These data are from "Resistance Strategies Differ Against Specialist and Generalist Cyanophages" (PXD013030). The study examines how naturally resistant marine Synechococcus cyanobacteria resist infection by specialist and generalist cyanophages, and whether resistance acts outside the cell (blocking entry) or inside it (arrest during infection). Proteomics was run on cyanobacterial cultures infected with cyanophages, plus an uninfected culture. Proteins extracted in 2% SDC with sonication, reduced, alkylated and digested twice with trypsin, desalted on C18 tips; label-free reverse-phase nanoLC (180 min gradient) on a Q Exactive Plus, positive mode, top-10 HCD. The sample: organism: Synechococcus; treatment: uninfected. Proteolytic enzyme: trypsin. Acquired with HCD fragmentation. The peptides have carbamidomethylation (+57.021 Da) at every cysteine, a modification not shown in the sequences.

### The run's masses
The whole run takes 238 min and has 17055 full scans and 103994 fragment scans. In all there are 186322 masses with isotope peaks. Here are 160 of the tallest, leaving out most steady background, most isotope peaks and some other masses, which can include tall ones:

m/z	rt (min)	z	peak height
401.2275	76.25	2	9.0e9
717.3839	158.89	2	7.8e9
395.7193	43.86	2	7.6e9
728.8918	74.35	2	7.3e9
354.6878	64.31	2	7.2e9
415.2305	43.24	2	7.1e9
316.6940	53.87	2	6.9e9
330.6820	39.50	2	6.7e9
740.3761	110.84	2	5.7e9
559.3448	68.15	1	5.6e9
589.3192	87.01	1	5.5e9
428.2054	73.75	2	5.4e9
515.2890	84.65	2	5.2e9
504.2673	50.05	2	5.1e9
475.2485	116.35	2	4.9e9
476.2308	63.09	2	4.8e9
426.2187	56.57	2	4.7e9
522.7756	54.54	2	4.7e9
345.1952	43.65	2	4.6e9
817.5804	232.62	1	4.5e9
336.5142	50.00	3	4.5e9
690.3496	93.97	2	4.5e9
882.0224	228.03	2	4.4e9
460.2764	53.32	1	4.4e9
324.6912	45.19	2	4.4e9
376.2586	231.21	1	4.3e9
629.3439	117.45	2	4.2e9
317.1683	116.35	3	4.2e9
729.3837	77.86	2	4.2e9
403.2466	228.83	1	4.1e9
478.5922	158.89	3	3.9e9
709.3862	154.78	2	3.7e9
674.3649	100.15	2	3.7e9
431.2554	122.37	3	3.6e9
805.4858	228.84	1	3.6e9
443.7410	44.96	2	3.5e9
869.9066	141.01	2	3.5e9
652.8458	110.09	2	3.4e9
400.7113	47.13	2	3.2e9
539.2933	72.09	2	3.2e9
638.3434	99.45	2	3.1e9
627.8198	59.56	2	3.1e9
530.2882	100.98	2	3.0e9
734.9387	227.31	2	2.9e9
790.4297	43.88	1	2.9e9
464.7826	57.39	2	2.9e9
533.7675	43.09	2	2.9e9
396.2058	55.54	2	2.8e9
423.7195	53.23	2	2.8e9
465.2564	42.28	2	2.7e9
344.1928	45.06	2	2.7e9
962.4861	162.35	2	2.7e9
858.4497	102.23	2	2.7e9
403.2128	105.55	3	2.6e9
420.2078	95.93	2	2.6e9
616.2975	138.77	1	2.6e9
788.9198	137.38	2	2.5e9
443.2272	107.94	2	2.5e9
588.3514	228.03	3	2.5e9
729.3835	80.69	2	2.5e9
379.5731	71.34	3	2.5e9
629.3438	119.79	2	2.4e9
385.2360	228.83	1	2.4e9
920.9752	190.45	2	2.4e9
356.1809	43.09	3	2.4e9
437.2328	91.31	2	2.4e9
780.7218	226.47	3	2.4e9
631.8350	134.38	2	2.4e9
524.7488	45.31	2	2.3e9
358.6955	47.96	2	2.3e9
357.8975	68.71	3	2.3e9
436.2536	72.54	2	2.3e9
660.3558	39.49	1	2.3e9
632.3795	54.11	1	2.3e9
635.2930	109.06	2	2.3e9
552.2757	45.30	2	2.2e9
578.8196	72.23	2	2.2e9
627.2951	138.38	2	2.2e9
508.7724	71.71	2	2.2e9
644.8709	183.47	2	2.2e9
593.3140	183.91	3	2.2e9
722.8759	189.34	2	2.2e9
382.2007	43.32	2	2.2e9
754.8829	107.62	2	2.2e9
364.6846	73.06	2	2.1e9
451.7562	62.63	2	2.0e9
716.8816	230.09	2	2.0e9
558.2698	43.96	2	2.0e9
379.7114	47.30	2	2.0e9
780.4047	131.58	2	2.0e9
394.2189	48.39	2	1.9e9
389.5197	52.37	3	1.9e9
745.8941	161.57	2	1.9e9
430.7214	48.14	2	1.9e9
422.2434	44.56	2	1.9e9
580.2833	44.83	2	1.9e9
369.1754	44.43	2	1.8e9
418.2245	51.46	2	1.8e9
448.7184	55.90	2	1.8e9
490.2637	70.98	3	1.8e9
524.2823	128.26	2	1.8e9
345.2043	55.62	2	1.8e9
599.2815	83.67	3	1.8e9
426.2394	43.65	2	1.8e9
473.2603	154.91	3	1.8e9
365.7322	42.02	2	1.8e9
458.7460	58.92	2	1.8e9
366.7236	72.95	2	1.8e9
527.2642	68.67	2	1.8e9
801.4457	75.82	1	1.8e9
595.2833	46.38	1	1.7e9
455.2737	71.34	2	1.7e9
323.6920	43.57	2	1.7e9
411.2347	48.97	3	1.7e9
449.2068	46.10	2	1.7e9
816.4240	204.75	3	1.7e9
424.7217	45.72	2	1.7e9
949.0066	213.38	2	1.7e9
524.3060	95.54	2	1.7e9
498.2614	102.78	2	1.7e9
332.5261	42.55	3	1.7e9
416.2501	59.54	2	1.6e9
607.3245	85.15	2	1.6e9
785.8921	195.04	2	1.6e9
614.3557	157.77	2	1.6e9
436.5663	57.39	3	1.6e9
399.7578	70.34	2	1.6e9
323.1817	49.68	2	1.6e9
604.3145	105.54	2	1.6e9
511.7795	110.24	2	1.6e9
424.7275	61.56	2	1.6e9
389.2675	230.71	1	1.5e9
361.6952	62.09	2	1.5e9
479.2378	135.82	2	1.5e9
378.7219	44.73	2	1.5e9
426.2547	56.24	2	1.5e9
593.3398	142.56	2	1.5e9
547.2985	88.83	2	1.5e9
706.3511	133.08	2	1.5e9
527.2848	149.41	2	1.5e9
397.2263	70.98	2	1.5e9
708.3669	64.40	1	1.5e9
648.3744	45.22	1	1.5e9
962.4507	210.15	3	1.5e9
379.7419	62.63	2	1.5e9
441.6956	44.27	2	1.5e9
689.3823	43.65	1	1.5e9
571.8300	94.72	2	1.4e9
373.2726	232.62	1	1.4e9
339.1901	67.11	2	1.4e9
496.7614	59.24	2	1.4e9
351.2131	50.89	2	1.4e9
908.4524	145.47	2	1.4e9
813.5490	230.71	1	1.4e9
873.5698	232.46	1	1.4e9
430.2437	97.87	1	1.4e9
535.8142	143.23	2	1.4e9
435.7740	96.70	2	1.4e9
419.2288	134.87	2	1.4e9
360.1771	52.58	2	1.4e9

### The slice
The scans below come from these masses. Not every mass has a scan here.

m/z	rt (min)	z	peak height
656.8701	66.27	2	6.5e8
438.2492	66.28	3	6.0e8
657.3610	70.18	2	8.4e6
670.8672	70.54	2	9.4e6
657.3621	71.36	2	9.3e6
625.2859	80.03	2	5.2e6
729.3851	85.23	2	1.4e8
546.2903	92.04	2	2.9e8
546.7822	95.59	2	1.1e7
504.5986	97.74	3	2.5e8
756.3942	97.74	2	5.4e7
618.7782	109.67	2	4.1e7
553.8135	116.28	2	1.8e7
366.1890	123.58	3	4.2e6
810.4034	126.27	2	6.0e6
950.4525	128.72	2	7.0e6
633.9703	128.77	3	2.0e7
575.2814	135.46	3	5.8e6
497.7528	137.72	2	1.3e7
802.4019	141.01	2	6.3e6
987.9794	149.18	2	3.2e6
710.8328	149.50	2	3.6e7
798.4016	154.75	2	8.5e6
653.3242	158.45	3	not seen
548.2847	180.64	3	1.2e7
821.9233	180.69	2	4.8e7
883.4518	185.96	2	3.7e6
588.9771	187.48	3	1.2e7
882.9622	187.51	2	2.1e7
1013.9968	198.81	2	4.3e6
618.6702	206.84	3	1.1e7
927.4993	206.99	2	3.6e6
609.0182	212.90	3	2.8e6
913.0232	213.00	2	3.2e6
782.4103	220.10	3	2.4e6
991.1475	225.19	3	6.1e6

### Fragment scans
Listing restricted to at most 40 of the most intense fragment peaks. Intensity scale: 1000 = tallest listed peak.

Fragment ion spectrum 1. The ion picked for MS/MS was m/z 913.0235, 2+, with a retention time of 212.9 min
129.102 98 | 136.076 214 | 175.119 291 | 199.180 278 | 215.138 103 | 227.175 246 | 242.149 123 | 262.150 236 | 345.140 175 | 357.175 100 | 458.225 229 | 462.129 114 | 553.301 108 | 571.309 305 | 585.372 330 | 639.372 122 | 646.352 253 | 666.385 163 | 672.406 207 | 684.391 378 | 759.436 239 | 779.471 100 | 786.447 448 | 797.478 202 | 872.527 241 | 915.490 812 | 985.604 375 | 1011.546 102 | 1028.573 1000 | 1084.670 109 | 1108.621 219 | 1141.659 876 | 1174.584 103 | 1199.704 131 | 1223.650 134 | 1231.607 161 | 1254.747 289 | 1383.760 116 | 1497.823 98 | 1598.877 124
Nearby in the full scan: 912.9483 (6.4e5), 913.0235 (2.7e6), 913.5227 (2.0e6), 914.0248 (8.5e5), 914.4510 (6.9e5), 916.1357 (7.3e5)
Candidate: LLTDQLLLENSPLLSR (very strong, 99%)
Interpreted peaks:
y(1): 175.119
a(2): 199.180
internal LT: 215.138
b(2): 227.175
internal QL: 242.149
y(2): 262.150
internal TDQ: 345.140
internal DQL: 357.175
internal LTDQ: 458.225
b(5)-H2O: 553.301
b(5): 571.309
y(5): 585.372
b(6)-H2O: 666.385
y(6): 672.406
b(6): 684.391
b(7)-H2O: 779.471
y(7): 786.447
b(7): 797.478
y(8): 915.490
y(9)-NH3: 1011.546
y(9): 1028.573
y(10): 1141.659
b(11)-NH3: 1223.650
y(11): 1254.747
y(13): 1497.823
y(14): 1598.877

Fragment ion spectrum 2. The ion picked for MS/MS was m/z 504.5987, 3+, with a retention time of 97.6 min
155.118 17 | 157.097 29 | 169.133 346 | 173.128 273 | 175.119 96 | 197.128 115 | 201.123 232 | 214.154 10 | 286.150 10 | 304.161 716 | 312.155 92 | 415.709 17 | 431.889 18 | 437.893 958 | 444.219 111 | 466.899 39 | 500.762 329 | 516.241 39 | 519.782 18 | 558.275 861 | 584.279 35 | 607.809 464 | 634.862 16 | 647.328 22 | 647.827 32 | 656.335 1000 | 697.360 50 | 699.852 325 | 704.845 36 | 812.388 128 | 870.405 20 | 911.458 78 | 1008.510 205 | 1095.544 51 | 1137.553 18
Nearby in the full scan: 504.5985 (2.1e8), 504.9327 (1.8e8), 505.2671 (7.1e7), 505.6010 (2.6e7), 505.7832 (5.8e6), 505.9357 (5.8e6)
Candidate: ISPVDLGASRPDER (very strong, 99%)
Interpreted peaks:
internal PV-CO: 169.133
a(2): 173.128
y(1): 175.119
internal PV: 197.128
b(2): 201.123
y(2)-H2O: 286.150
y(2): 304.161
internal PVD: 312.155
y(7)²⁺: 415.709
y(12)³⁺: 437.893
y(8)²⁺: 444.219
y(9)²⁺: 500.762
y(4): 516.241
y(10)²⁺: 558.275
y(11)²⁺: 607.809
y(12)-H2O²⁺: 647.328
y(12)-NH3²⁺: 647.827
y(12)²⁺: 656.335
y(13)²⁺: 699.852
y(8)-NH3: 870.405

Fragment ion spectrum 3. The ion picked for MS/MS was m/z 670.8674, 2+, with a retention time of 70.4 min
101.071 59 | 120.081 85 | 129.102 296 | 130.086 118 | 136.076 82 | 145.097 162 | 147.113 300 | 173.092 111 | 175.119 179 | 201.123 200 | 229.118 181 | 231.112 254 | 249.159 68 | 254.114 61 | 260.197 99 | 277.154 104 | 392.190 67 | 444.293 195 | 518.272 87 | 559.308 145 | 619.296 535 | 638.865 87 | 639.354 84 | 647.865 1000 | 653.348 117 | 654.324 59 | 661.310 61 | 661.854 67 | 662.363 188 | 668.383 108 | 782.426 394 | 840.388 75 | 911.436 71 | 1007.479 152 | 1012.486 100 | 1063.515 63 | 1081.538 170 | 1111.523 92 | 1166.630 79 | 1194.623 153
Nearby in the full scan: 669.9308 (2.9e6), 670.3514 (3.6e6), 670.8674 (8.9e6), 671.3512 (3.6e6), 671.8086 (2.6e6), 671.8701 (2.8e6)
Candidate: RIGQNVNPS[Formyl]SIK (very weak, 20%); else RIGQNVNPSS[Formyl]IK (very weak, 20%); else something else (weak, 60%)
Interpreted peaks, assuming the first:
imm. Q: 101.071
y(1)-H2O: 129.102
y(1)-NH3: 130.086
y(1): 147.113
y(2): 260.197
y(5): 559.308
b(6): 668.383
b(7): 782.426
b(10): 1081.538
a(11): 1166.630
b(11): 1194.623

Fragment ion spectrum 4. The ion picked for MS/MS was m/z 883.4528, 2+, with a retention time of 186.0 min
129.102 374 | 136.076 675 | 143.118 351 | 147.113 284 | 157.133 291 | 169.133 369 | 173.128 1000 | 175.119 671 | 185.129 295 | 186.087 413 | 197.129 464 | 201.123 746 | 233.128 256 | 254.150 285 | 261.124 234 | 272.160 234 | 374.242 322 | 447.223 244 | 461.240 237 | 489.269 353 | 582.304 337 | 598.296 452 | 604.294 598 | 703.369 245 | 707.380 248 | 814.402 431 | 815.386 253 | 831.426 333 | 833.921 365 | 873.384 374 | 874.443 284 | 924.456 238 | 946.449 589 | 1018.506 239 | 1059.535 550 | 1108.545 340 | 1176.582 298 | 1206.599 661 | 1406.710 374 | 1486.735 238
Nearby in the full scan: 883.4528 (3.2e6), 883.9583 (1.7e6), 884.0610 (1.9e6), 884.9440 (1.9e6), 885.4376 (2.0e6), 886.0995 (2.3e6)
Candidate: VPYSLFLDQVN[Deamidated]DGAVK (very strong, 99%)
Interpreted peaks:
y(1)-H2O: 129.102
imm. Y: 136.076
y(1): 147.113
a(2): 169.133
internal SL-CO: 173.128
b(2): 197.129
internal SL: 201.123
internal PY-CO: 233.128
internal PY: 261.124
y(4): 374.242
b(4): 447.223
internal PYSL: 461.240
y(5): 489.269
y(6): 604.294
y(7): 703.369
b(6): 707.380
y(8)-NH3: 814.402
y(8): 831.426
y(15)²⁺: 833.921
parent-H2O²⁺: 874.443
y(9): 946.449
y(10): 1059.535
y(11): 1206.599
y(13): 1406.710

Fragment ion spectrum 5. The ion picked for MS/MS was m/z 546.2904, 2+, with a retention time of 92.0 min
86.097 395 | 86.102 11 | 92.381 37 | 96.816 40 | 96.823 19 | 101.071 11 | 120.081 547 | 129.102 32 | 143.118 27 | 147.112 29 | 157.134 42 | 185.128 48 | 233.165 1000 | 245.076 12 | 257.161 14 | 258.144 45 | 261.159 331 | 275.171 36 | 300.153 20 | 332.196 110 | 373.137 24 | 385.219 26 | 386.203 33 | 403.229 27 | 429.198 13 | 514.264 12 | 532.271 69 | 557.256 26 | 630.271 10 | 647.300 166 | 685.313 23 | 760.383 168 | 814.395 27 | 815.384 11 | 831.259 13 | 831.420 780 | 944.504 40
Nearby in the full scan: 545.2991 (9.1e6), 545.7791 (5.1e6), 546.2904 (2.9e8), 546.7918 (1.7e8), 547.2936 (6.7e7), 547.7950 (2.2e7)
Candidate: FIALDEQQK (very strong, 99%)
Interpreted peaks:
imm. L/I: 86.097
imm. Q: 101.071
imm. F: 120.081
y(1)-H2O: 129.102
y(1): 147.112
internal IA-CO: 157.134
internal IA: 185.128
a(2): 233.165
internal DE: 245.076
y(2)-H2O: 257.161
y(2)-NH3: 258.144
b(2): 261.159
y(2): 275.171
internal ALD: 300.153
b(3): 332.196
internal DEQ: 373.137
y(3)-H2O: 385.219
y(3)-NH3: 386.203
y(3): 403.229
internal ALDE: 429.198
y(4)-H2O: 514.264
y(4): 532.271
y(5)-NH3: 630.271
y(5): 647.300
y(6): 760.383
y(7)-NH3: 814.395
y(7): 831.420
y(8): 944.504

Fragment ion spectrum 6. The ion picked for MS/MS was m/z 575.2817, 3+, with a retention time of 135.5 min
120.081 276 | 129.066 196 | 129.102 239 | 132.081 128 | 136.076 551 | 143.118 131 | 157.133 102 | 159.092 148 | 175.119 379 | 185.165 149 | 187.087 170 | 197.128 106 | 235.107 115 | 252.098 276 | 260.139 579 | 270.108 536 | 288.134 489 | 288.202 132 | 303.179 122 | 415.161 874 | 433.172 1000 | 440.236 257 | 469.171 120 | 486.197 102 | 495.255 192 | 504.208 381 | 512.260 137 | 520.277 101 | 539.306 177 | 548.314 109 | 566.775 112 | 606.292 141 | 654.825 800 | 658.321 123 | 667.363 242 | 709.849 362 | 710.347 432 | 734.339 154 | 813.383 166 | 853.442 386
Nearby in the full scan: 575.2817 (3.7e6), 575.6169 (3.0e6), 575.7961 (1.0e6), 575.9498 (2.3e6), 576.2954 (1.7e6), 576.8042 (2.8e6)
Candidate: TWQPGDSVWQVHQR (very strong, 99%)
Interpreted peaks:
imm. W: 159.092
y(1): 175.119
a(2): 260.139
internal PGD: 270.108
b(2): 288.134
y(2): 303.179
y(3): 440.236
y(8)²⁺: 520.277
y(4): 539.306
y(11)²⁺: 654.825
y(5): 667.363
y(12)-H2O²⁺: 709.849
y(12)-NH3²⁺: 710.347
y(6): 853.442

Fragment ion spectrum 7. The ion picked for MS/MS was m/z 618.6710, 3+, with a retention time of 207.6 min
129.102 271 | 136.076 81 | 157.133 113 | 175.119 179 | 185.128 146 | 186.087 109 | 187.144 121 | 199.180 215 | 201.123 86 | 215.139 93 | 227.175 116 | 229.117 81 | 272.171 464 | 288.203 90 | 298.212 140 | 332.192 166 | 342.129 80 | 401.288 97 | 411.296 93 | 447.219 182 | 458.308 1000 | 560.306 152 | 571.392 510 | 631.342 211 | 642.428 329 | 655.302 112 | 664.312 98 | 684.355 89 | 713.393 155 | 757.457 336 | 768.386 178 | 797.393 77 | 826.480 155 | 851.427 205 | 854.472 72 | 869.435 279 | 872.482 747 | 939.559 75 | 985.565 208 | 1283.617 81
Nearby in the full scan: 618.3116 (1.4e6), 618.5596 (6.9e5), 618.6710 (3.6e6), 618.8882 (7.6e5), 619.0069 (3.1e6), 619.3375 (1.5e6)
Candidate: GQKPEDLTLDDALGLLR (very strong, 99%)
Interpreted peaks:
internal AL-CO: 157.133
y(1): 175.119
internal AL: 185.128
b(2): 186.087
internal LT-CO: 187.144
internal LL-CO: 199.180
internal DL-CO: 201.123
internal LT: 215.139
internal LL: 227.175
internal DL: 229.117
y(2): 288.203
internal PED: 342.129
y(3): 401.288
y(4): 458.308
y(5): 571.392
y(6): 642.428
b(6): 655.302
y(7): 757.457
b(7): 768.386
b(8)-H2O: 851.427
y(8)-H2O: 854.472
b(8): 869.435
y(8): 872.482
y(9): 985.565
b(12): 1283.617

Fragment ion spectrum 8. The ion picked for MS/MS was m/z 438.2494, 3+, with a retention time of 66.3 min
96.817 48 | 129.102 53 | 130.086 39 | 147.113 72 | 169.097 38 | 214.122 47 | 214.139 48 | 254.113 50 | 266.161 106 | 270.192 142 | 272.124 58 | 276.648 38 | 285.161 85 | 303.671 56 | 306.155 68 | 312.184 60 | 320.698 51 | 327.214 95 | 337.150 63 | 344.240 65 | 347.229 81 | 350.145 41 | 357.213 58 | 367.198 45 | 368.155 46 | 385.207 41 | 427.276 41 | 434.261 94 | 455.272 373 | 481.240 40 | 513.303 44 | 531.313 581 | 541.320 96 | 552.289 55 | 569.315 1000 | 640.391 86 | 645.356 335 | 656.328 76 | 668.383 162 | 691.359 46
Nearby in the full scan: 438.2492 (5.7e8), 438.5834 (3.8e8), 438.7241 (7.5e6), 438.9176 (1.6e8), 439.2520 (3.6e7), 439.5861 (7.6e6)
Candidate: RIGQNVNPSSIK (very strong, 99%)
Interpreted peaks:
y(1)-H2O: 129.102
y(1)-NH3: 130.086
y(1): 147.113
internal PSS-H2O: 254.113
y(5)²⁺: 266.161
b(2): 270.192
internal PSS: 272.124
b(5)-NH3²⁺: 276.648
b(5)²⁺: 285.161
b(3): 327.214
y(3): 347.229
internal PSSI: 385.207
a(4): 427.276
y(4): 434.261
b(4): 455.272
y(5)-H2O: 513.303
y(5): 531.313
a(5): 541.320
b(5)-NH3: 552.289
b(5): 569.315
a(6): 640.391
y(6): 645.356
b(6): 668.383

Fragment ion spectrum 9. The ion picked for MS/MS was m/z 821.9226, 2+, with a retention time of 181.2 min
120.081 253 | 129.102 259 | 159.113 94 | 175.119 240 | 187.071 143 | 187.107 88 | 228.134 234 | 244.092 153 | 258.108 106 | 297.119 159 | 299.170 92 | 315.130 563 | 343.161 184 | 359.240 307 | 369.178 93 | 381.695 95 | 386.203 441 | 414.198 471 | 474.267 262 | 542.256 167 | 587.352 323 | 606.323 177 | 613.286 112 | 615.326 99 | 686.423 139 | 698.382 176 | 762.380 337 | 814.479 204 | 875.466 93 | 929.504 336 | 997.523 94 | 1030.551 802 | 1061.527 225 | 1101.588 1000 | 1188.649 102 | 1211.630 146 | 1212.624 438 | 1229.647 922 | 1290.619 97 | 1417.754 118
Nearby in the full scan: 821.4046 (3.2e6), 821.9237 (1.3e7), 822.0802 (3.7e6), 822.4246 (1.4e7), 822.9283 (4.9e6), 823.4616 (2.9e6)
Candidate: ADAGVQATDQVLDALR (very strong, 99%)
Interpreted peaks:
y(1): 175.119
b(2): 187.071
internal VQ: 228.134
internal DQ: 244.092
b(3): 258.108
b(4)-H2O: 297.119
internal VQA: 299.170
b(4): 315.130
internal DQV: 343.161
y(3): 359.240
a(5): 386.203
b(5): 414.198
y(4): 474.267
b(6): 542.256
y(5): 587.352
y(11)-H2O²⁺: 606.323
y(11)²⁺: 615.326
y(6): 686.423
y(7): 814.479
y(8): 929.504
y(9): 1030.551
y(10): 1101.588
y(11)-H2O: 1211.630
y(11)-NH3: 1212.624
y(11): 1229.647

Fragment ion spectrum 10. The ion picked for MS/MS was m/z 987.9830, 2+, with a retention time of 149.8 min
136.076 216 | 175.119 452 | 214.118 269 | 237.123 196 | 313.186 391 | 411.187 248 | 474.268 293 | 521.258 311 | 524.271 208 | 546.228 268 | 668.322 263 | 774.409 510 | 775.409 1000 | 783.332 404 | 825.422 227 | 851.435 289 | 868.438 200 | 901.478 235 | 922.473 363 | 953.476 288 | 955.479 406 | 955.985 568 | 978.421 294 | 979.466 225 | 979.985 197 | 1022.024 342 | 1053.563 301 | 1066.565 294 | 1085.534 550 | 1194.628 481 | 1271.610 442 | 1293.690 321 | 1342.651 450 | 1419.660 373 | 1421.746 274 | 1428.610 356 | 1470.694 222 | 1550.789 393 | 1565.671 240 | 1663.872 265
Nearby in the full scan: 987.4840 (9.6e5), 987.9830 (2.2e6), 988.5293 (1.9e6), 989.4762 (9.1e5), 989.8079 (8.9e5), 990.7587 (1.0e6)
Candidate: M[Oxidation]KDLQAWYAGQGYSLAR with an M+1 precursor (strong, 90%)
Interpreted peaks:
imm. Y: 136.076
y(1): 175.119
internal LQA: 313.186
b(7)-CH4SO: 825.422
y(8): 851.435
y(9): 922.473
parent-CH4SO²⁺: 955.479
parent-CH4SO²⁺+i: 955.985
y(10): 1085.534
y(11): 1271.610
y(12): 1342.651

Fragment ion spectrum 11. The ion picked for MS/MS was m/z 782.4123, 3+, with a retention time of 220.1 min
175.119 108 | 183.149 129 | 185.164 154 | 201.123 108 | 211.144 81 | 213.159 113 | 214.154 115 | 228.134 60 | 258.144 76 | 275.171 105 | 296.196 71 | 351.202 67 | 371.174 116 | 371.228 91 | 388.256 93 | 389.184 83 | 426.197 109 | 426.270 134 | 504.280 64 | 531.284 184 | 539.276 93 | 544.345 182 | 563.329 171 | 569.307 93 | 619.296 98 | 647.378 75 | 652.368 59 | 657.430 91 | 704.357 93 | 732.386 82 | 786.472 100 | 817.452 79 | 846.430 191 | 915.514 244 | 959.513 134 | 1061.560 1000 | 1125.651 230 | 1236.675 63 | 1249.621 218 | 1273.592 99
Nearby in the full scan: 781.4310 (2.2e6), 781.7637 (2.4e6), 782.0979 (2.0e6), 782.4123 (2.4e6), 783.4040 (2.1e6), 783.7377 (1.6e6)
Candidate: not identified

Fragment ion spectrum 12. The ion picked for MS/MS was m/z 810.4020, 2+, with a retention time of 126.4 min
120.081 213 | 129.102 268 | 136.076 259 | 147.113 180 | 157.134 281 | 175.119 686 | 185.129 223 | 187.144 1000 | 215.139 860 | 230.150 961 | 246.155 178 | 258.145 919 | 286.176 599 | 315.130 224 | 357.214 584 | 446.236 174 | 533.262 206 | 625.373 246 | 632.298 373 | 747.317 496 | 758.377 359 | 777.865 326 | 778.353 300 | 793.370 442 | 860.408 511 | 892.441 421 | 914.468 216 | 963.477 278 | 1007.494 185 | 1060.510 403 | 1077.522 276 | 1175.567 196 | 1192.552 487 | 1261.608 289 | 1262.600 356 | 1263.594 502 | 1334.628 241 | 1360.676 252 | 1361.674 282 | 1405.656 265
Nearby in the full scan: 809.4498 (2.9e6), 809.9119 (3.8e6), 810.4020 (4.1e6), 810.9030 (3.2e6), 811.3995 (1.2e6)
Candidate: TLAAADNAVM[Oxidation]LEDAAK (very strong, 99%)
Interpreted peaks:
y(1)-H2O: 129.102
y(1): 147.113
internal LA-CO: 157.134
internal LA: 185.129
a(2): 187.144
b(2): 215.139
b(3): 286.176
b(4): 357.214
y(5): 533.262
y(12)²⁺: 632.298
y(7): 793.370
y(8): 892.441
y(9): 963.477
y(10)-NH3: 1060.510
y(10): 1077.522
y(11): 1192.552
y(12): 1263.594
y(13): 1334.628
y(14): 1405.656

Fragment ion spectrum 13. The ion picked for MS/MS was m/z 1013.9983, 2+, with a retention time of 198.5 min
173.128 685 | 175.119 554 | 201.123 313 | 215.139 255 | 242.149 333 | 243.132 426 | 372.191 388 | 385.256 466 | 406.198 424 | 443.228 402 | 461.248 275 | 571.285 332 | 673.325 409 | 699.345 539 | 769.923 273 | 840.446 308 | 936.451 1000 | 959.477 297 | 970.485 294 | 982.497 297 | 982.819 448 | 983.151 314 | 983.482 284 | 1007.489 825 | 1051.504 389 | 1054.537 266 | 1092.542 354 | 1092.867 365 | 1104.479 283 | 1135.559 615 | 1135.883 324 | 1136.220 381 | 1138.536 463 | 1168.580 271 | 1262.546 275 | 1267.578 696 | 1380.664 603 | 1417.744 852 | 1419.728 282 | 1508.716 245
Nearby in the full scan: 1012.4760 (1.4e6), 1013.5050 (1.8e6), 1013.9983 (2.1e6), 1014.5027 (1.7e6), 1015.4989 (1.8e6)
Candidate: ELYLQIESGESNFADLAK (strong, 90%)
Interpreted peaks:
y(2)-NH3: 201.123
a(2): 215.139
b(2): 243.132
b(3): 406.198
b(8)-NH3: 959.477
y(10): 1051.504
y(11): 1138.536
y(12): 1267.578
y(13): 1380.664
y(14): 1508.716

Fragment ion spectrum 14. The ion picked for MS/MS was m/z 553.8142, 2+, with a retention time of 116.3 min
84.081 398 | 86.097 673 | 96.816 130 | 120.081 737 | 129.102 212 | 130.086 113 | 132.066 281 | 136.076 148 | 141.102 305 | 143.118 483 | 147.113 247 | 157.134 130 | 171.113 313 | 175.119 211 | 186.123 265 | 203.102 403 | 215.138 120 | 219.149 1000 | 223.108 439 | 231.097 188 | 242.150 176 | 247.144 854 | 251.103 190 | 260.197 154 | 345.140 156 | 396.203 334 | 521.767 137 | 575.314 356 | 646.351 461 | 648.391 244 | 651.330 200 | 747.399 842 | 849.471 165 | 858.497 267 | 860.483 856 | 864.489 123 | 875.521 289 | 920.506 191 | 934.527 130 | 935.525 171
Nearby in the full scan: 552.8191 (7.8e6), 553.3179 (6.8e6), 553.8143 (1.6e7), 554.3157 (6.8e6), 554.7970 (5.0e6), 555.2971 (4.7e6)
Candidate: VFLTATVAER (very strong, 99%)
Interpreted peaks:
imm. L/I: 86.097
imm. F: 120.081
internal VA-CO: 143.118
internal VA: 171.113
y(1): 175.119
internal LT: 215.138
a(2): 219.149
b(2): 247.144
y(5): 575.314
y(6): 646.351
y(7): 747.399
y(8): 860.483

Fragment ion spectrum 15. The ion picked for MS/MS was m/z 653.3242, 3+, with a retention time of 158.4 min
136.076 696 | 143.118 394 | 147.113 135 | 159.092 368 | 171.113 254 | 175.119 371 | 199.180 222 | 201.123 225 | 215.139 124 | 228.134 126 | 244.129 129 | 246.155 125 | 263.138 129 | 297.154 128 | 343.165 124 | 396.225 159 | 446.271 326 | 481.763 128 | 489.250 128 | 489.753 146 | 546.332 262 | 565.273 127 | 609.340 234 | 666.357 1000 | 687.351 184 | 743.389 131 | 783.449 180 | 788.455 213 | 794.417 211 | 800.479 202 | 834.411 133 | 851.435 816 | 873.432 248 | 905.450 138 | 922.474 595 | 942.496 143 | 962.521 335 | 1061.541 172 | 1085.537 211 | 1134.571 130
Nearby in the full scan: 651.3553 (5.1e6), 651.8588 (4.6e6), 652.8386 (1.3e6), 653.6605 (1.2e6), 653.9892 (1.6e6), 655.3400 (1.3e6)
Candidate: MKDLQAWYAGQGYSLAR (very strong, 99%)
Interpreted peaks:
imm. Y: 136.076
imm. W: 159.092
y(1): 175.119
internal SL: 201.123
internal KD: 244.129
y(2): 246.155
y(4): 446.271
y(5): 609.340
y(6): 666.357
b(6): 687.351
y(7): 794.417
y(8)-NH3: 834.411
y(8): 851.435
b(7): 873.432
y(9)-NH3: 905.450
y(9): 922.474
y(10): 1085.537

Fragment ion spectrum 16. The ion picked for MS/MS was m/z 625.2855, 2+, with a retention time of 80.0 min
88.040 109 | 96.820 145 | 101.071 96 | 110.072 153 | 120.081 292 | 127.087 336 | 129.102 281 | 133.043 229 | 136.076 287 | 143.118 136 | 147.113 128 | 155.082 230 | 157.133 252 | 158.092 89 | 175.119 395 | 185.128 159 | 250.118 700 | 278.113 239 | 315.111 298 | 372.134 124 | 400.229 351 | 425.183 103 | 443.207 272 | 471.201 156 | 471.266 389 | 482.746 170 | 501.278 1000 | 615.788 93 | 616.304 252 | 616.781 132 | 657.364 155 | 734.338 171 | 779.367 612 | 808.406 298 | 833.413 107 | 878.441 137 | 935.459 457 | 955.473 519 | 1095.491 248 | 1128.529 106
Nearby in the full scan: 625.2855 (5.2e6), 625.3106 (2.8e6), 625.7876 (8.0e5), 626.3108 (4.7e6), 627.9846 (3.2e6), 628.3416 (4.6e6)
Candidate: GPCGVYDPASAR (very strong, 99%)
Interpreted peaks:
imm. D: 88.040
a(2): 127.087
imm. C(cam): 133.043
imm. Y: 136.076
b(2): 155.082
y(1)-NH3: 158.092
y(1): 175.119
b(3): 315.111
b(4): 372.134
a(5): 443.207
b(5): 471.201
y(5): 501.278
y(6): 616.304
y(7): 779.367
y(8): 878.441
y(9): 935.459
y(10): 1095.491

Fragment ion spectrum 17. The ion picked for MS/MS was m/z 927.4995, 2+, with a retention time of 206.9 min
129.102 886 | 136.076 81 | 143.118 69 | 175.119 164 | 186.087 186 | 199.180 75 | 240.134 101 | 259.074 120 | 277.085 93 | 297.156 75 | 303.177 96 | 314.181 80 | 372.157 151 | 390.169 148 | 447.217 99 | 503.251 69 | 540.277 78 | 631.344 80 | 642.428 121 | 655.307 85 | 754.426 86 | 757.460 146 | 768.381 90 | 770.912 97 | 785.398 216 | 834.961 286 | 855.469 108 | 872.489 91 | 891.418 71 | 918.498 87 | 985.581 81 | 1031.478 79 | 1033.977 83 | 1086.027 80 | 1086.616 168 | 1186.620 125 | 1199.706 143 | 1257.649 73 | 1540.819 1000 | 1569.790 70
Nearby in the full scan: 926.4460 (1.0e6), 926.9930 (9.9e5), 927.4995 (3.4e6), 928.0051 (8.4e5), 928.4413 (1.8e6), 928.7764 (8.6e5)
The same neutral mass as scan 7, in a different charge state. Shared peaks include scan 7's b(2), b(6), b(7), y(1), y(6), y(7) and y(8).
Candidate: GQKPEDLTLDDALGLLR (very strong, 99%)
Interpreted peaks:
y(1): 175.119
b(2): 186.087
b(3)-NH3: 297.156
b(3): 314.181
b(5): 540.277
y(6): 642.428
b(6): 655.307
y(7): 757.460
b(7): 768.381
y(14)²⁺: 770.912
y(15)²⁺: 834.961
y(8): 872.489
parent-H2O²⁺: 918.498
y(10): 1086.616
y(11): 1199.706
y(14): 1540.819

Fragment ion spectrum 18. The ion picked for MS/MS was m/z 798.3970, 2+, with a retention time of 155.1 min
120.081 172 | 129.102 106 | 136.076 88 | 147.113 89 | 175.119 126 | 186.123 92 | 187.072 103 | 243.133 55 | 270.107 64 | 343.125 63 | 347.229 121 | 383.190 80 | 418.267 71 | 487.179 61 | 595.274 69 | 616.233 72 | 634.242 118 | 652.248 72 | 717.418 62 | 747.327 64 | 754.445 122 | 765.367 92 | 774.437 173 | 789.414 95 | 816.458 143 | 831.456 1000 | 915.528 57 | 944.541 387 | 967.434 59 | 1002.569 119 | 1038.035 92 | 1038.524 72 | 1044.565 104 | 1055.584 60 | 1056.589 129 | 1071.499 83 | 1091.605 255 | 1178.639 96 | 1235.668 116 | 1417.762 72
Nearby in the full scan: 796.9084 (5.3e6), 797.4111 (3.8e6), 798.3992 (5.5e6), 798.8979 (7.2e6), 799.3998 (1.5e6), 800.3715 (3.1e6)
Candidate: ADSSGSFIGGGELASLK (very strong, 99%)
Interpreted peaks:
imm. F: 120.081
y(1)-H2O: 129.102
y(1): 147.113
b(2): 187.072
internal EL: 243.133
b(4)-H2O: 343.125
y(3): 347.229
y(4): 418.267
b(6)-H2O: 487.179
b(7)-H2O: 634.242
b(7): 652.248
y(7): 717.418
b(8)-H2O: 747.327
y(8): 774.437
y(9): 831.456
y(10): 944.541
y(11): 1091.605
y(12): 1178.639
y(13): 1235.668

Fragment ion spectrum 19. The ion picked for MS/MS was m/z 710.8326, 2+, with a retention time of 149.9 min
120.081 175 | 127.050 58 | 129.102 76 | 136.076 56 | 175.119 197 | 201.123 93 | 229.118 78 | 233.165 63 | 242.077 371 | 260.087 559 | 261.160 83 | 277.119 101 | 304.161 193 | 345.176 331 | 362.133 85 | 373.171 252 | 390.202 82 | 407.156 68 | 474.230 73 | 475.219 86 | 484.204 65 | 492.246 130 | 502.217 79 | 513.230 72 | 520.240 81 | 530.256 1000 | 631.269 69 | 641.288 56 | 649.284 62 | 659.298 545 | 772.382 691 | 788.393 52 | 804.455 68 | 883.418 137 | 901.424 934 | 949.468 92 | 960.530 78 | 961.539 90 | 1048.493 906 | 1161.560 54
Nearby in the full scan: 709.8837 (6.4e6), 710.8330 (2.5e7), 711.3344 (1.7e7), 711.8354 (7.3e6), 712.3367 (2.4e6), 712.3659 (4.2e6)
Candidate: GSDLFELEPEER (very strong, 99%)
Interpreted peaks:
imm. F: 120.081
b(2)-H2O: 127.050
y(1): 175.119
internal DL-CO: 201.123
internal DL: 229.118
internal LF-CO: 233.165
b(3)-H2O: 242.077
b(3): 260.087
internal LF: 261.160
internal FE: 277.119
y(2): 304.161
a(4): 345.176
b(4): 373.171
internal LFE: 390.202
a(5): 492.246
y(4)-NH3: 513.230
b(5): 520.240
y(4): 530.256
b(6)-H2O: 631.269
y(5)-H2O: 641.288
b(6): 649.284
y(5): 659.298
y(6): 772.382
y(7)-H2O: 883.418
y(7): 901.424
y(8): 1048.493

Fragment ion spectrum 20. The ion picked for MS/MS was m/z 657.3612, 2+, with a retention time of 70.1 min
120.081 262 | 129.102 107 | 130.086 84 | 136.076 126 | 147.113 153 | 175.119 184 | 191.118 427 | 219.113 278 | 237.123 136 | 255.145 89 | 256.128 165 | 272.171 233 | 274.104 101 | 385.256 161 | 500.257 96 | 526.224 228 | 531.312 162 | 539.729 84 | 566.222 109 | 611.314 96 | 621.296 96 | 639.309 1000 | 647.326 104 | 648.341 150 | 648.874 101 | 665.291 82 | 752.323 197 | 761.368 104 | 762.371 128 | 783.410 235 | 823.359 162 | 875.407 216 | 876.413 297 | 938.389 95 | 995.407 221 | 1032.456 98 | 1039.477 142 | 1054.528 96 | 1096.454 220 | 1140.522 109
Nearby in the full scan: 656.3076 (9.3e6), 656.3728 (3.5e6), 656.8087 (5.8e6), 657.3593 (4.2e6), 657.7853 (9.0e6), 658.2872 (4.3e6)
Candidate: RIGQNVN[Deamidated]PSSIK (very weak, 35%); else RIGQN[Deamidated]VNPSSIK (very weak, 25%); else RIGQ[Deamidated]NVNPSSIK (very weak, 15%); else something else (very weak, 25%)
Interpreted peaks, assuming the first:
y(1)-H2O: 129.102
y(1)-NH3: 130.086
y(1): 147.113
y(5): 531.312
b(7): 783.410
b(10): 1054.528

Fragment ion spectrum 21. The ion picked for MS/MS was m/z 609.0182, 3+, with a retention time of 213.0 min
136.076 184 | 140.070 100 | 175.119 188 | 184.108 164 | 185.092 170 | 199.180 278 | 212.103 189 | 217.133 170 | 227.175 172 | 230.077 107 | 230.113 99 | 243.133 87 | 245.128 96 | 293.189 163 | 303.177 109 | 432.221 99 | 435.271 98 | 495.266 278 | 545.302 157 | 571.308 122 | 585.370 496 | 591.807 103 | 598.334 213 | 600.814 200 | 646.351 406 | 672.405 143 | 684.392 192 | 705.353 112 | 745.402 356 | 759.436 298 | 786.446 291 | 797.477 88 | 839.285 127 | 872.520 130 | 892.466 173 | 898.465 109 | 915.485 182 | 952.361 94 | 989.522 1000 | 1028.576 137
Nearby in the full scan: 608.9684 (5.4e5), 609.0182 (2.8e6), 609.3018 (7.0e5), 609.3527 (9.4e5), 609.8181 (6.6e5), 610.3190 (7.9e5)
Same neutral mass as scan 1, in a different charge state and at about the same time. Shared peaks include scan 1's b(6), b(7), y(1), y(5), y(6), y(7), y(8) and y(9).
Candidate: LLTDQLLLENSPLLSR (very strong, 99%)
Interpreted peaks:
y(1): 175.119
a(2): 199.180
b(2): 227.175
y(5)²⁺: 293.189
b(5): 571.308
y(5): 585.370
y(6): 672.405
b(6): 684.392
y(7): 786.446
b(7): 797.477
y(8)-NH3: 898.465
y(8): 915.485
y(9): 1028.576

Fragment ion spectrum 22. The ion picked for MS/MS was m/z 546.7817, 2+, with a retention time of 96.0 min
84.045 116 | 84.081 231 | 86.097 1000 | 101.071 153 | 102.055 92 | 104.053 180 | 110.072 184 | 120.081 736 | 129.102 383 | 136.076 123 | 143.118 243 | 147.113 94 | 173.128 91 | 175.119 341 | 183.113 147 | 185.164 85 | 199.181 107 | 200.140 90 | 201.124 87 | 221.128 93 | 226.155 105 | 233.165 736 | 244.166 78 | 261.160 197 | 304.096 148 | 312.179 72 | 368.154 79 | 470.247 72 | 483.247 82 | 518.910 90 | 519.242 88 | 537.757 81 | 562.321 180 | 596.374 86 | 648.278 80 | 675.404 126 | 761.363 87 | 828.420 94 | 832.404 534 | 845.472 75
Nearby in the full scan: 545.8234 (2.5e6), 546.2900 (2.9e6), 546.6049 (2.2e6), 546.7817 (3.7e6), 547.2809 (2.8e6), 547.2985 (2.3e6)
Relative to scan 5, the neutral mass is about 0.98 Da heavier. Recurring here: that scan's b(2) and y(1). Shifted by that mass: that scan's y(5) to 648.278, y(6) to 761.363, y(7) to 832.404.
Candidate: FIALDEQQ[Deamidated]K (moderate, 65%); else FIALDEQ[Deamidated]QK (very weak, 30%)
Interpreted peaks, assuming the first:
imm. E-H2O: 84.045
imm. K-NH3: 84.081
imm. L/I: 86.097
imm. Q: 101.071
imm. E: 102.055
imm. F: 120.081
y(1)-H2O: 129.102
y(1): 147.113
a(2): 233.165
b(2): 261.160
y(5): 648.278
y(6): 761.363
y(7): 832.404

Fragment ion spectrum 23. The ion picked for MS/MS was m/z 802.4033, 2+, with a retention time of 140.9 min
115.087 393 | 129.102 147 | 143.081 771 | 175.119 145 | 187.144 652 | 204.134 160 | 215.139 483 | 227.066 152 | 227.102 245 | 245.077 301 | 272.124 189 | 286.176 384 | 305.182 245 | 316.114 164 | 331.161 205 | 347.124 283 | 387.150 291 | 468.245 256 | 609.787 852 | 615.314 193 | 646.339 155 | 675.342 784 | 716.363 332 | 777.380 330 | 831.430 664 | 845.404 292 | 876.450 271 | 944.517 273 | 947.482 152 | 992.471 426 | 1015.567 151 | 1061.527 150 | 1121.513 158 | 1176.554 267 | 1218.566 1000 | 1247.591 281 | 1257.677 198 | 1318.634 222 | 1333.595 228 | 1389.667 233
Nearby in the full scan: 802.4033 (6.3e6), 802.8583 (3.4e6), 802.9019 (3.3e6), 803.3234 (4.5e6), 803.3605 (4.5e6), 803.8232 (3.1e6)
Against scan 12, the neutral mass is about 16.00 Da lighter. Shared peaks include scan 12's b(2) and b(3). Shifted by that mass: scan 12's y(7) to 777.380, y(8) to 876.450, y(9) to 947.482, y(10) to 1061.527, y(11) to 1176.554.
Candidate: TLAAADNAVMLEDAAK (very strong, 99%)
Interpreted peaks:
y(1)-H2O: 129.102
a(2): 187.144
b(2): 215.139
b(3): 286.176
internal EDA: 316.114
internal EDAA: 387.150
y(6): 646.339
y(7): 777.380
y(8): 876.450
y(9): 947.482
y(10): 1061.527
y(11): 1176.554
y(12): 1247.591
y(13): 1318.634
y(14): 1389.667

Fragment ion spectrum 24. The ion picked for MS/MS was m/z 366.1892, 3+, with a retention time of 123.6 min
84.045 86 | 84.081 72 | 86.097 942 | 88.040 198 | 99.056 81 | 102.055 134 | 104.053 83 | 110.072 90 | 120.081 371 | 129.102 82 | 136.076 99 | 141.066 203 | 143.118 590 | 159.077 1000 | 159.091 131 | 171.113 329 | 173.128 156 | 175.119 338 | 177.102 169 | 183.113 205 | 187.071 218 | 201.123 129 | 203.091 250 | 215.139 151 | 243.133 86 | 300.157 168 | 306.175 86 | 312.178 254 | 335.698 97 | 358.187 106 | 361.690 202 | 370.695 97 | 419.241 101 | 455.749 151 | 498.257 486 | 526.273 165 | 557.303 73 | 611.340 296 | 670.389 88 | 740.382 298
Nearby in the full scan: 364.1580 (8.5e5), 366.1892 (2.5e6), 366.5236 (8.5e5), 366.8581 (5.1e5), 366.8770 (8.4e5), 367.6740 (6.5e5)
Candidate: DAGLEIWHR (very strong, 99%)
Interpreted peaks:
imm. E-H2O: 84.045
imm. L/I: 86.097
a(1): 88.040
imm. E: 102.055
imm. H: 110.072
internal GL-CO: 143.118
a(2): 159.077
imm. W: 159.091
internal GL: 171.113
y(1): 175.119
b(2): 187.071
internal LE-CO: 215.139
internal LE: 243.133
internal GLE: 300.157
y(4)²⁺: 306.175
y(2): 312.178
y(5)-H2O²⁺: 361.690
y(5)²⁺: 370.695
y(7)²⁺: 455.749
y(3): 498.257
y(4): 611.340
y(5): 740.382

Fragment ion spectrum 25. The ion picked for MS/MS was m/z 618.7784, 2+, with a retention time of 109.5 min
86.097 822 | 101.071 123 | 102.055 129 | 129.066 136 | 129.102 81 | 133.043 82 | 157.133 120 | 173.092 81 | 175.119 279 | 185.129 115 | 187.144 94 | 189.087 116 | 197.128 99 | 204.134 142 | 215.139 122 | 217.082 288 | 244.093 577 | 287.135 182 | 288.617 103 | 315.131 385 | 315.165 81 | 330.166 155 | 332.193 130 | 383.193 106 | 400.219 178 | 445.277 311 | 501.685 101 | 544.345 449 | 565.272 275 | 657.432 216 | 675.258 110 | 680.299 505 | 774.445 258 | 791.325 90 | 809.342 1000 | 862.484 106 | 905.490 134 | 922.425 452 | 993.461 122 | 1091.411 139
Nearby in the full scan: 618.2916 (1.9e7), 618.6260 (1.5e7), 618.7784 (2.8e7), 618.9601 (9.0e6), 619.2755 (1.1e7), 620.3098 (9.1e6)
Candidate: AGDALEDFQDR (very strong, 99%)
Interpreted peaks:
imm. L/I: 86.097
a(2): 101.071
imm. E: 102.055
b(2): 129.066
internal AL-CO: 157.133
y(1): 175.119
internal AL: 185.129
b(3): 244.093
a(4): 287.135
b(4): 315.131
y(4): 565.272
y(5): 680.299
y(6)-H2O: 791.325
y(6): 809.342
y(7): 922.425
y(8): 993.461

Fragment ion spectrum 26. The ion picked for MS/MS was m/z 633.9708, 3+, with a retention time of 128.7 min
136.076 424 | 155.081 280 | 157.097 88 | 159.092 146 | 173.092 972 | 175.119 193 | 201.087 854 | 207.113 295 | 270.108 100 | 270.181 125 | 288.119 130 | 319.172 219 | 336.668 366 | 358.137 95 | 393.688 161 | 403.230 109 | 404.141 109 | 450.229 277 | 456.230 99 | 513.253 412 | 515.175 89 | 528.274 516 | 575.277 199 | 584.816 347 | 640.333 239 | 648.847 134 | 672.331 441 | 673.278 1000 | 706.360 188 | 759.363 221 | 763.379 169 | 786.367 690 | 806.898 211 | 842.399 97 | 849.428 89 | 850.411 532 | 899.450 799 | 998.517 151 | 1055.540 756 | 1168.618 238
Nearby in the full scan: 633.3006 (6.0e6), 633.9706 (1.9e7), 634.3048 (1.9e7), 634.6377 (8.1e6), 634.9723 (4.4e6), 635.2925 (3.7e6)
Candidate: AESSNDQLGVLICGHGSR (very strong, 99%)
Interpreted peaks:
internal GV: 157.097
a(2): 173.092
y(1): 175.119
b(2): 201.087
b(3)-H2O: 270.108
internal LGV: 270.181
b(3): 288.119
y(3): 319.172
internal NDQ: 358.137
y(7)²⁺: 393.688
internal SSND: 404.141
y(8)²⁺: 450.229
y(4): 456.230
y(5): 513.253
y(10)²⁺: 528.274
y(11)²⁺: 584.816
y(12)-NH3²⁺: 640.333
y(12)²⁺: 648.847
y(6): 673.278
y(13)²⁺: 706.360
y(14)²⁺: 763.379
y(7): 786.367
y(15)²⁺: 806.898
y(16)²⁺: 850.411
y(8): 899.450
y(9): 998.517
y(10): 1055.540
y(11): 1168.618

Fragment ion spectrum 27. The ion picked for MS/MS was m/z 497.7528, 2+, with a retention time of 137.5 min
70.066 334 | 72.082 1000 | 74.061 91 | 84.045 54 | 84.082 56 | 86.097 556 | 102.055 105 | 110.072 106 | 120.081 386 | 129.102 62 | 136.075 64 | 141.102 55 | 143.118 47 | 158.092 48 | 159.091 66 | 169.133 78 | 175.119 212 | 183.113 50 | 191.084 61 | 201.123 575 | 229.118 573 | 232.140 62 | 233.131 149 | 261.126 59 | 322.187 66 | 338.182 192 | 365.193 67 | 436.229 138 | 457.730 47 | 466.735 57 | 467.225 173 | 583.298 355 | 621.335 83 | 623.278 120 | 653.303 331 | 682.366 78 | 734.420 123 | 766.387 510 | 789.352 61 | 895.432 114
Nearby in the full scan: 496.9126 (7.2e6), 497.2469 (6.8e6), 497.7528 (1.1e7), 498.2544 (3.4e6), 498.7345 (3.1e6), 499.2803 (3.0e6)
Candidate: VELWEYR (very strong, 99%)
Interpreted peaks:
imm. V: 72.082
imm. E-H2O: 84.045
imm. L/I: 86.097
imm. E: 102.055
imm. Y: 136.075
y(1)-NH3: 158.092
imm. W: 159.091
y(1): 175.119
a(2): 201.123
b(2): 229.118
y(2): 338.182
y(3): 467.225
y(4): 653.303
y(5): 766.387
y(6): 895.432

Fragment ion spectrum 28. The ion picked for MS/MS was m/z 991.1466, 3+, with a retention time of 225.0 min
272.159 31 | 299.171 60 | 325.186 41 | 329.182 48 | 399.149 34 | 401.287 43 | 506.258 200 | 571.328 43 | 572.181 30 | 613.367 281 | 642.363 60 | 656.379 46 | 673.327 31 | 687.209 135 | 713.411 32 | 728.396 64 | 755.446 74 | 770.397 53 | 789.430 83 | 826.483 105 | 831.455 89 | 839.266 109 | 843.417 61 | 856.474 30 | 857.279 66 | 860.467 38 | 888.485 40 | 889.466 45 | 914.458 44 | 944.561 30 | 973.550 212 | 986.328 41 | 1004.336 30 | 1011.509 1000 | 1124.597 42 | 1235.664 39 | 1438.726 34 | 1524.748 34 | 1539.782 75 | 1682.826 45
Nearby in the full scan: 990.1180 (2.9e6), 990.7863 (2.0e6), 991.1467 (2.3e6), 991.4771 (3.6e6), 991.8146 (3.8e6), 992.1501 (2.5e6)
Candidate: ALPLGGFVAFPDDDEDSTIPADDPDLLR (strong, 90%)
Interpreted peaks:
internal PLGG: 325.186
internal PADD: 399.149
y(3): 401.287
y(9)²⁺: 506.258
internal PLGGFV: 571.328
internal PDDDE: 572.181
y(5): 613.367
b(7): 656.379
internal PDDDED: 687.209
y(6): 728.396
b(8): 755.446
b(9): 826.483
y(7): 843.417
y(8): 914.458
b(10): 973.550
y(9): 1011.509
y(10): 1124.597

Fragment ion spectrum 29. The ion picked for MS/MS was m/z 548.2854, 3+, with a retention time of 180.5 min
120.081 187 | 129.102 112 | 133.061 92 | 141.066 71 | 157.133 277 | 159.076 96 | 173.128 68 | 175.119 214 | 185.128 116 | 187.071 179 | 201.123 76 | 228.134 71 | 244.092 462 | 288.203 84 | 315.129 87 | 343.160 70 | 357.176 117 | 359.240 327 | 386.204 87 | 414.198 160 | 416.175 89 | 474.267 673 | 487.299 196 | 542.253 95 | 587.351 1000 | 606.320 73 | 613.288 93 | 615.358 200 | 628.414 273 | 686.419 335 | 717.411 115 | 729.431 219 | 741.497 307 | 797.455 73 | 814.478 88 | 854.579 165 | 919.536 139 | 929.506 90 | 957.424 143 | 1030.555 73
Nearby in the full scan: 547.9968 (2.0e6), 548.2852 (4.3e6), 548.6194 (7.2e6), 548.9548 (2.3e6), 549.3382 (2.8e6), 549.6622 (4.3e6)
Same neutral mass as scan 9, in a different charge state. The peaks in common include that scan's y(1), y(3), y(4), y(5), y(6), y(7), y(8) and y(9).
Candidate: ADAGVQATDQVLDALR (very strong, 99%)
Interpreted peaks:
internal AL-CO: 157.133
a(2): 159.076
y(1): 175.119
internal AL: 185.128
b(2): 187.071
internal VQ: 228.134
internal DQ: 244.092
y(2): 288.203
b(4): 315.129
internal DQV: 343.160
y(3): 359.240
a(5): 386.204
b(5): 414.198
internal QATD: 416.175
y(4): 474.267
b(6): 542.253
y(5): 587.351
y(11)-H2O²⁺: 606.320
b(7): 613.288
y(6): 686.419
y(7)-NH3: 797.455
y(7): 814.478
y(8): 929.506
b(10): 957.424
y(9): 1030.555

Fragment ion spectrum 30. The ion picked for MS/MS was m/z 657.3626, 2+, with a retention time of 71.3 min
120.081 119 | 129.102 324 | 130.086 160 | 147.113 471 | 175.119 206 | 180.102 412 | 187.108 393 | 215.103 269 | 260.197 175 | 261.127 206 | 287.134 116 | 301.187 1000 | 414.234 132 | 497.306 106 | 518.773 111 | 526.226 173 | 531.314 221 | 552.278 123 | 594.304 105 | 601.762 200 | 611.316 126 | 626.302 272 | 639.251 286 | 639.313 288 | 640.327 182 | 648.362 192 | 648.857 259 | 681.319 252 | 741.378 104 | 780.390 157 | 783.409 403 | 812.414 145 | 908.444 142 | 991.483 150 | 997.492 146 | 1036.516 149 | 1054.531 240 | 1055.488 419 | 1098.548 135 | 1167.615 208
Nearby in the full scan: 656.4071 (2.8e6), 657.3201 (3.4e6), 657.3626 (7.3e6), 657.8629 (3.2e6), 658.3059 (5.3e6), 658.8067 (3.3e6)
Candidate: RIGQNVN[Deamidated]PSSIK (weak, 45%); else RIGQN[Deamidated]VNPSSIK (very weak, 15%); else RIGQ[Deamidated]NVNPSSIK (very weak, 10%); else something else (very weak, 30%)
Interpreted peaks, assuming the first:
y(1)-H2O: 129.102
y(1)-NH3: 130.086
y(1): 147.113
y(2): 260.197
y(5): 531.314
parent-H2O²⁺: 648.362
parent-NH3²⁺: 648.857
b(7): 783.409
b(10)-H2O: 1036.516
b(10): 1054.531
b(11): 1167.615

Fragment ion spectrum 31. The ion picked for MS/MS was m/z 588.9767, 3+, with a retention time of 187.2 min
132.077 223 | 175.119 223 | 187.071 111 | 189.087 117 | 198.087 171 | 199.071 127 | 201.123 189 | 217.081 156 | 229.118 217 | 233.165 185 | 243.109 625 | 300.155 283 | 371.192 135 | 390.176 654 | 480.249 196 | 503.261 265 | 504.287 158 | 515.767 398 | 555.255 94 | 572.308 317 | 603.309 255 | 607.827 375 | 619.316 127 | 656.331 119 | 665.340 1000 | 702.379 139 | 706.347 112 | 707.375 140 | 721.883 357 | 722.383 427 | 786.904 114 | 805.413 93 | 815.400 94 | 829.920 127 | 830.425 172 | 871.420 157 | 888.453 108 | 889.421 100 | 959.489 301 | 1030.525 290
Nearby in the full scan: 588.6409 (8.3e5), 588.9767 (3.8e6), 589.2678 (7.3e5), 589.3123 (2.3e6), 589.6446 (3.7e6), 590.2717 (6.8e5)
Relative to scan 4, the neutral mass is about 0.98 Da lighter. Recurring here: that scan's b(6). Moved by the same mass: that scan's y(6) to 603.309, y(7) to 702.379, y(8) to 830.425.
Candidate: VPYSLFLDQVNDGAVK (strong, 90%)
Interpreted peaks:
y(6): 603.309
y(7): 702.379
b(6): 707.375
y(8): 830.425

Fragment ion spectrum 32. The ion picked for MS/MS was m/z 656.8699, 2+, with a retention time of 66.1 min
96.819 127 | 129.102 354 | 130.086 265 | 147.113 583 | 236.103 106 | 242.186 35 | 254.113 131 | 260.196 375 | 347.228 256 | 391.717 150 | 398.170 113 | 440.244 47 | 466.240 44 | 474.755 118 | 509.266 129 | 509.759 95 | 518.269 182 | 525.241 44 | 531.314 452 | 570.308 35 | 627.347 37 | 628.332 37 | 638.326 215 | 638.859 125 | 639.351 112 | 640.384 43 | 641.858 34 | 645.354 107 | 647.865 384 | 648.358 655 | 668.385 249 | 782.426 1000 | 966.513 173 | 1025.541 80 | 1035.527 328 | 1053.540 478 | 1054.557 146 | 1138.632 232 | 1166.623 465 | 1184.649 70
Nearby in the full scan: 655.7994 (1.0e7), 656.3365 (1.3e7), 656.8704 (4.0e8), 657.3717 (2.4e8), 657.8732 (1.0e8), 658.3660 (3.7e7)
The same neutral mass as scan 8, at another charge and at about the same time. The peaks in common include that scan's b(6), y(1), y(3), y(5) and y(6).
Candidate: RIGQNVNPSSIK (very strong, 99%)
Interpreted peaks:
y(1)-H2O: 129.102
y(1)-NH3: 130.086
y(1): 147.113
y(2)-H2O: 242.186
y(2): 260.196
y(3): 347.228
b(7)²⁺: 391.717
b(8)²⁺: 440.244
b(9)-H2O²⁺: 474.755
b(10)-H2O²⁺: 518.269
y(5): 531.314
y(11)-NH3²⁺: 570.308
y(6)-H2O: 627.347
y(6)-NH3: 628.332
a(6): 640.384
y(6): 645.354
parent-H2O²⁺: 647.865
parent-NH3²⁺: 648.358
b(6): 668.385
b(7): 782.426
b(9): 966.513
y(10)-H2O: 1025.541
b(10)-H2O: 1035.527
b(10): 1053.540
y(11)-H2O: 1138.632
b(11): 1166.623

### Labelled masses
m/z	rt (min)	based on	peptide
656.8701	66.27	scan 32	RIGQNVNPSSIK
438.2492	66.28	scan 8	RIGQNVNPSSIK
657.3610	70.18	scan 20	RIGQNVN[Deamidated]PSSIK (only a guess)
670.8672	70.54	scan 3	RIGQNVNPS[Formyl]SIK (only a guess)
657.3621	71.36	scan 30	RIGQNVN[Deamidated]PSSIK (only a guess)
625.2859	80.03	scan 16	GPCGVYDPASAR
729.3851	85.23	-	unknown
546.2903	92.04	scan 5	FIALDEQQK
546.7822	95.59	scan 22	FIALDEQQ[Deamidated]K (site uncertain)
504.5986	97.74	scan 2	ISPVDLGASRPDER
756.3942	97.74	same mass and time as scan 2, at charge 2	ISPVDLGASRPDER
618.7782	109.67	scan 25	AGDALEDFQDR
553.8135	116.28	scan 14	VFLTATVAER
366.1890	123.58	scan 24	DAGLEIWHR
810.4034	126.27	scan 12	TLAAADNAVM[Oxidation]LEDAAK
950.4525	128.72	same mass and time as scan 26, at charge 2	AESSNDQLGVLICGHGSR
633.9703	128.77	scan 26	AESSNDQLGVLICGHGSR
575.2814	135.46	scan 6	TWQPGDSVWQVHQR
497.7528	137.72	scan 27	VELWEYR
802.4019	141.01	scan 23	TLAAADNAVMLEDAAK
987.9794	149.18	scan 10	M[Oxidation]KDLQAWYAGQGYSLAR with an M+1 precursor
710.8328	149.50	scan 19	GSDLFELEPEER
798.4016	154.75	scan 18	ADSSGSFIGGGELASLK
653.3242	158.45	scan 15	MKDLQAWYAGQGYSLAR
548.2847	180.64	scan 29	ADAGVQATDQVLDALR
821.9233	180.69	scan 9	ADAGVQATDQVLDALR
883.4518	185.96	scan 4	VPYSLFLDQVN[Deamidated]DGAVK
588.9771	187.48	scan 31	VPYSLFLDQVNDGAVK
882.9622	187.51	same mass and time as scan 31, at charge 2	VPYSLFLDQVNDGAVK
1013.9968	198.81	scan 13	ELYLQIESGESNFADLAK
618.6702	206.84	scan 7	GQKPEDLTLDDALGLLR
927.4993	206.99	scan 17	GQKPEDLTLDDALGLLR
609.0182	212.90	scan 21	LLTDQLLLENSPLLSR
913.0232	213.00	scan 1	LLTDQLLLENSPLLSR
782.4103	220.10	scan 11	unknown
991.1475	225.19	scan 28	ALPLGGFVAFPDDDEDSTIPADDPDLLR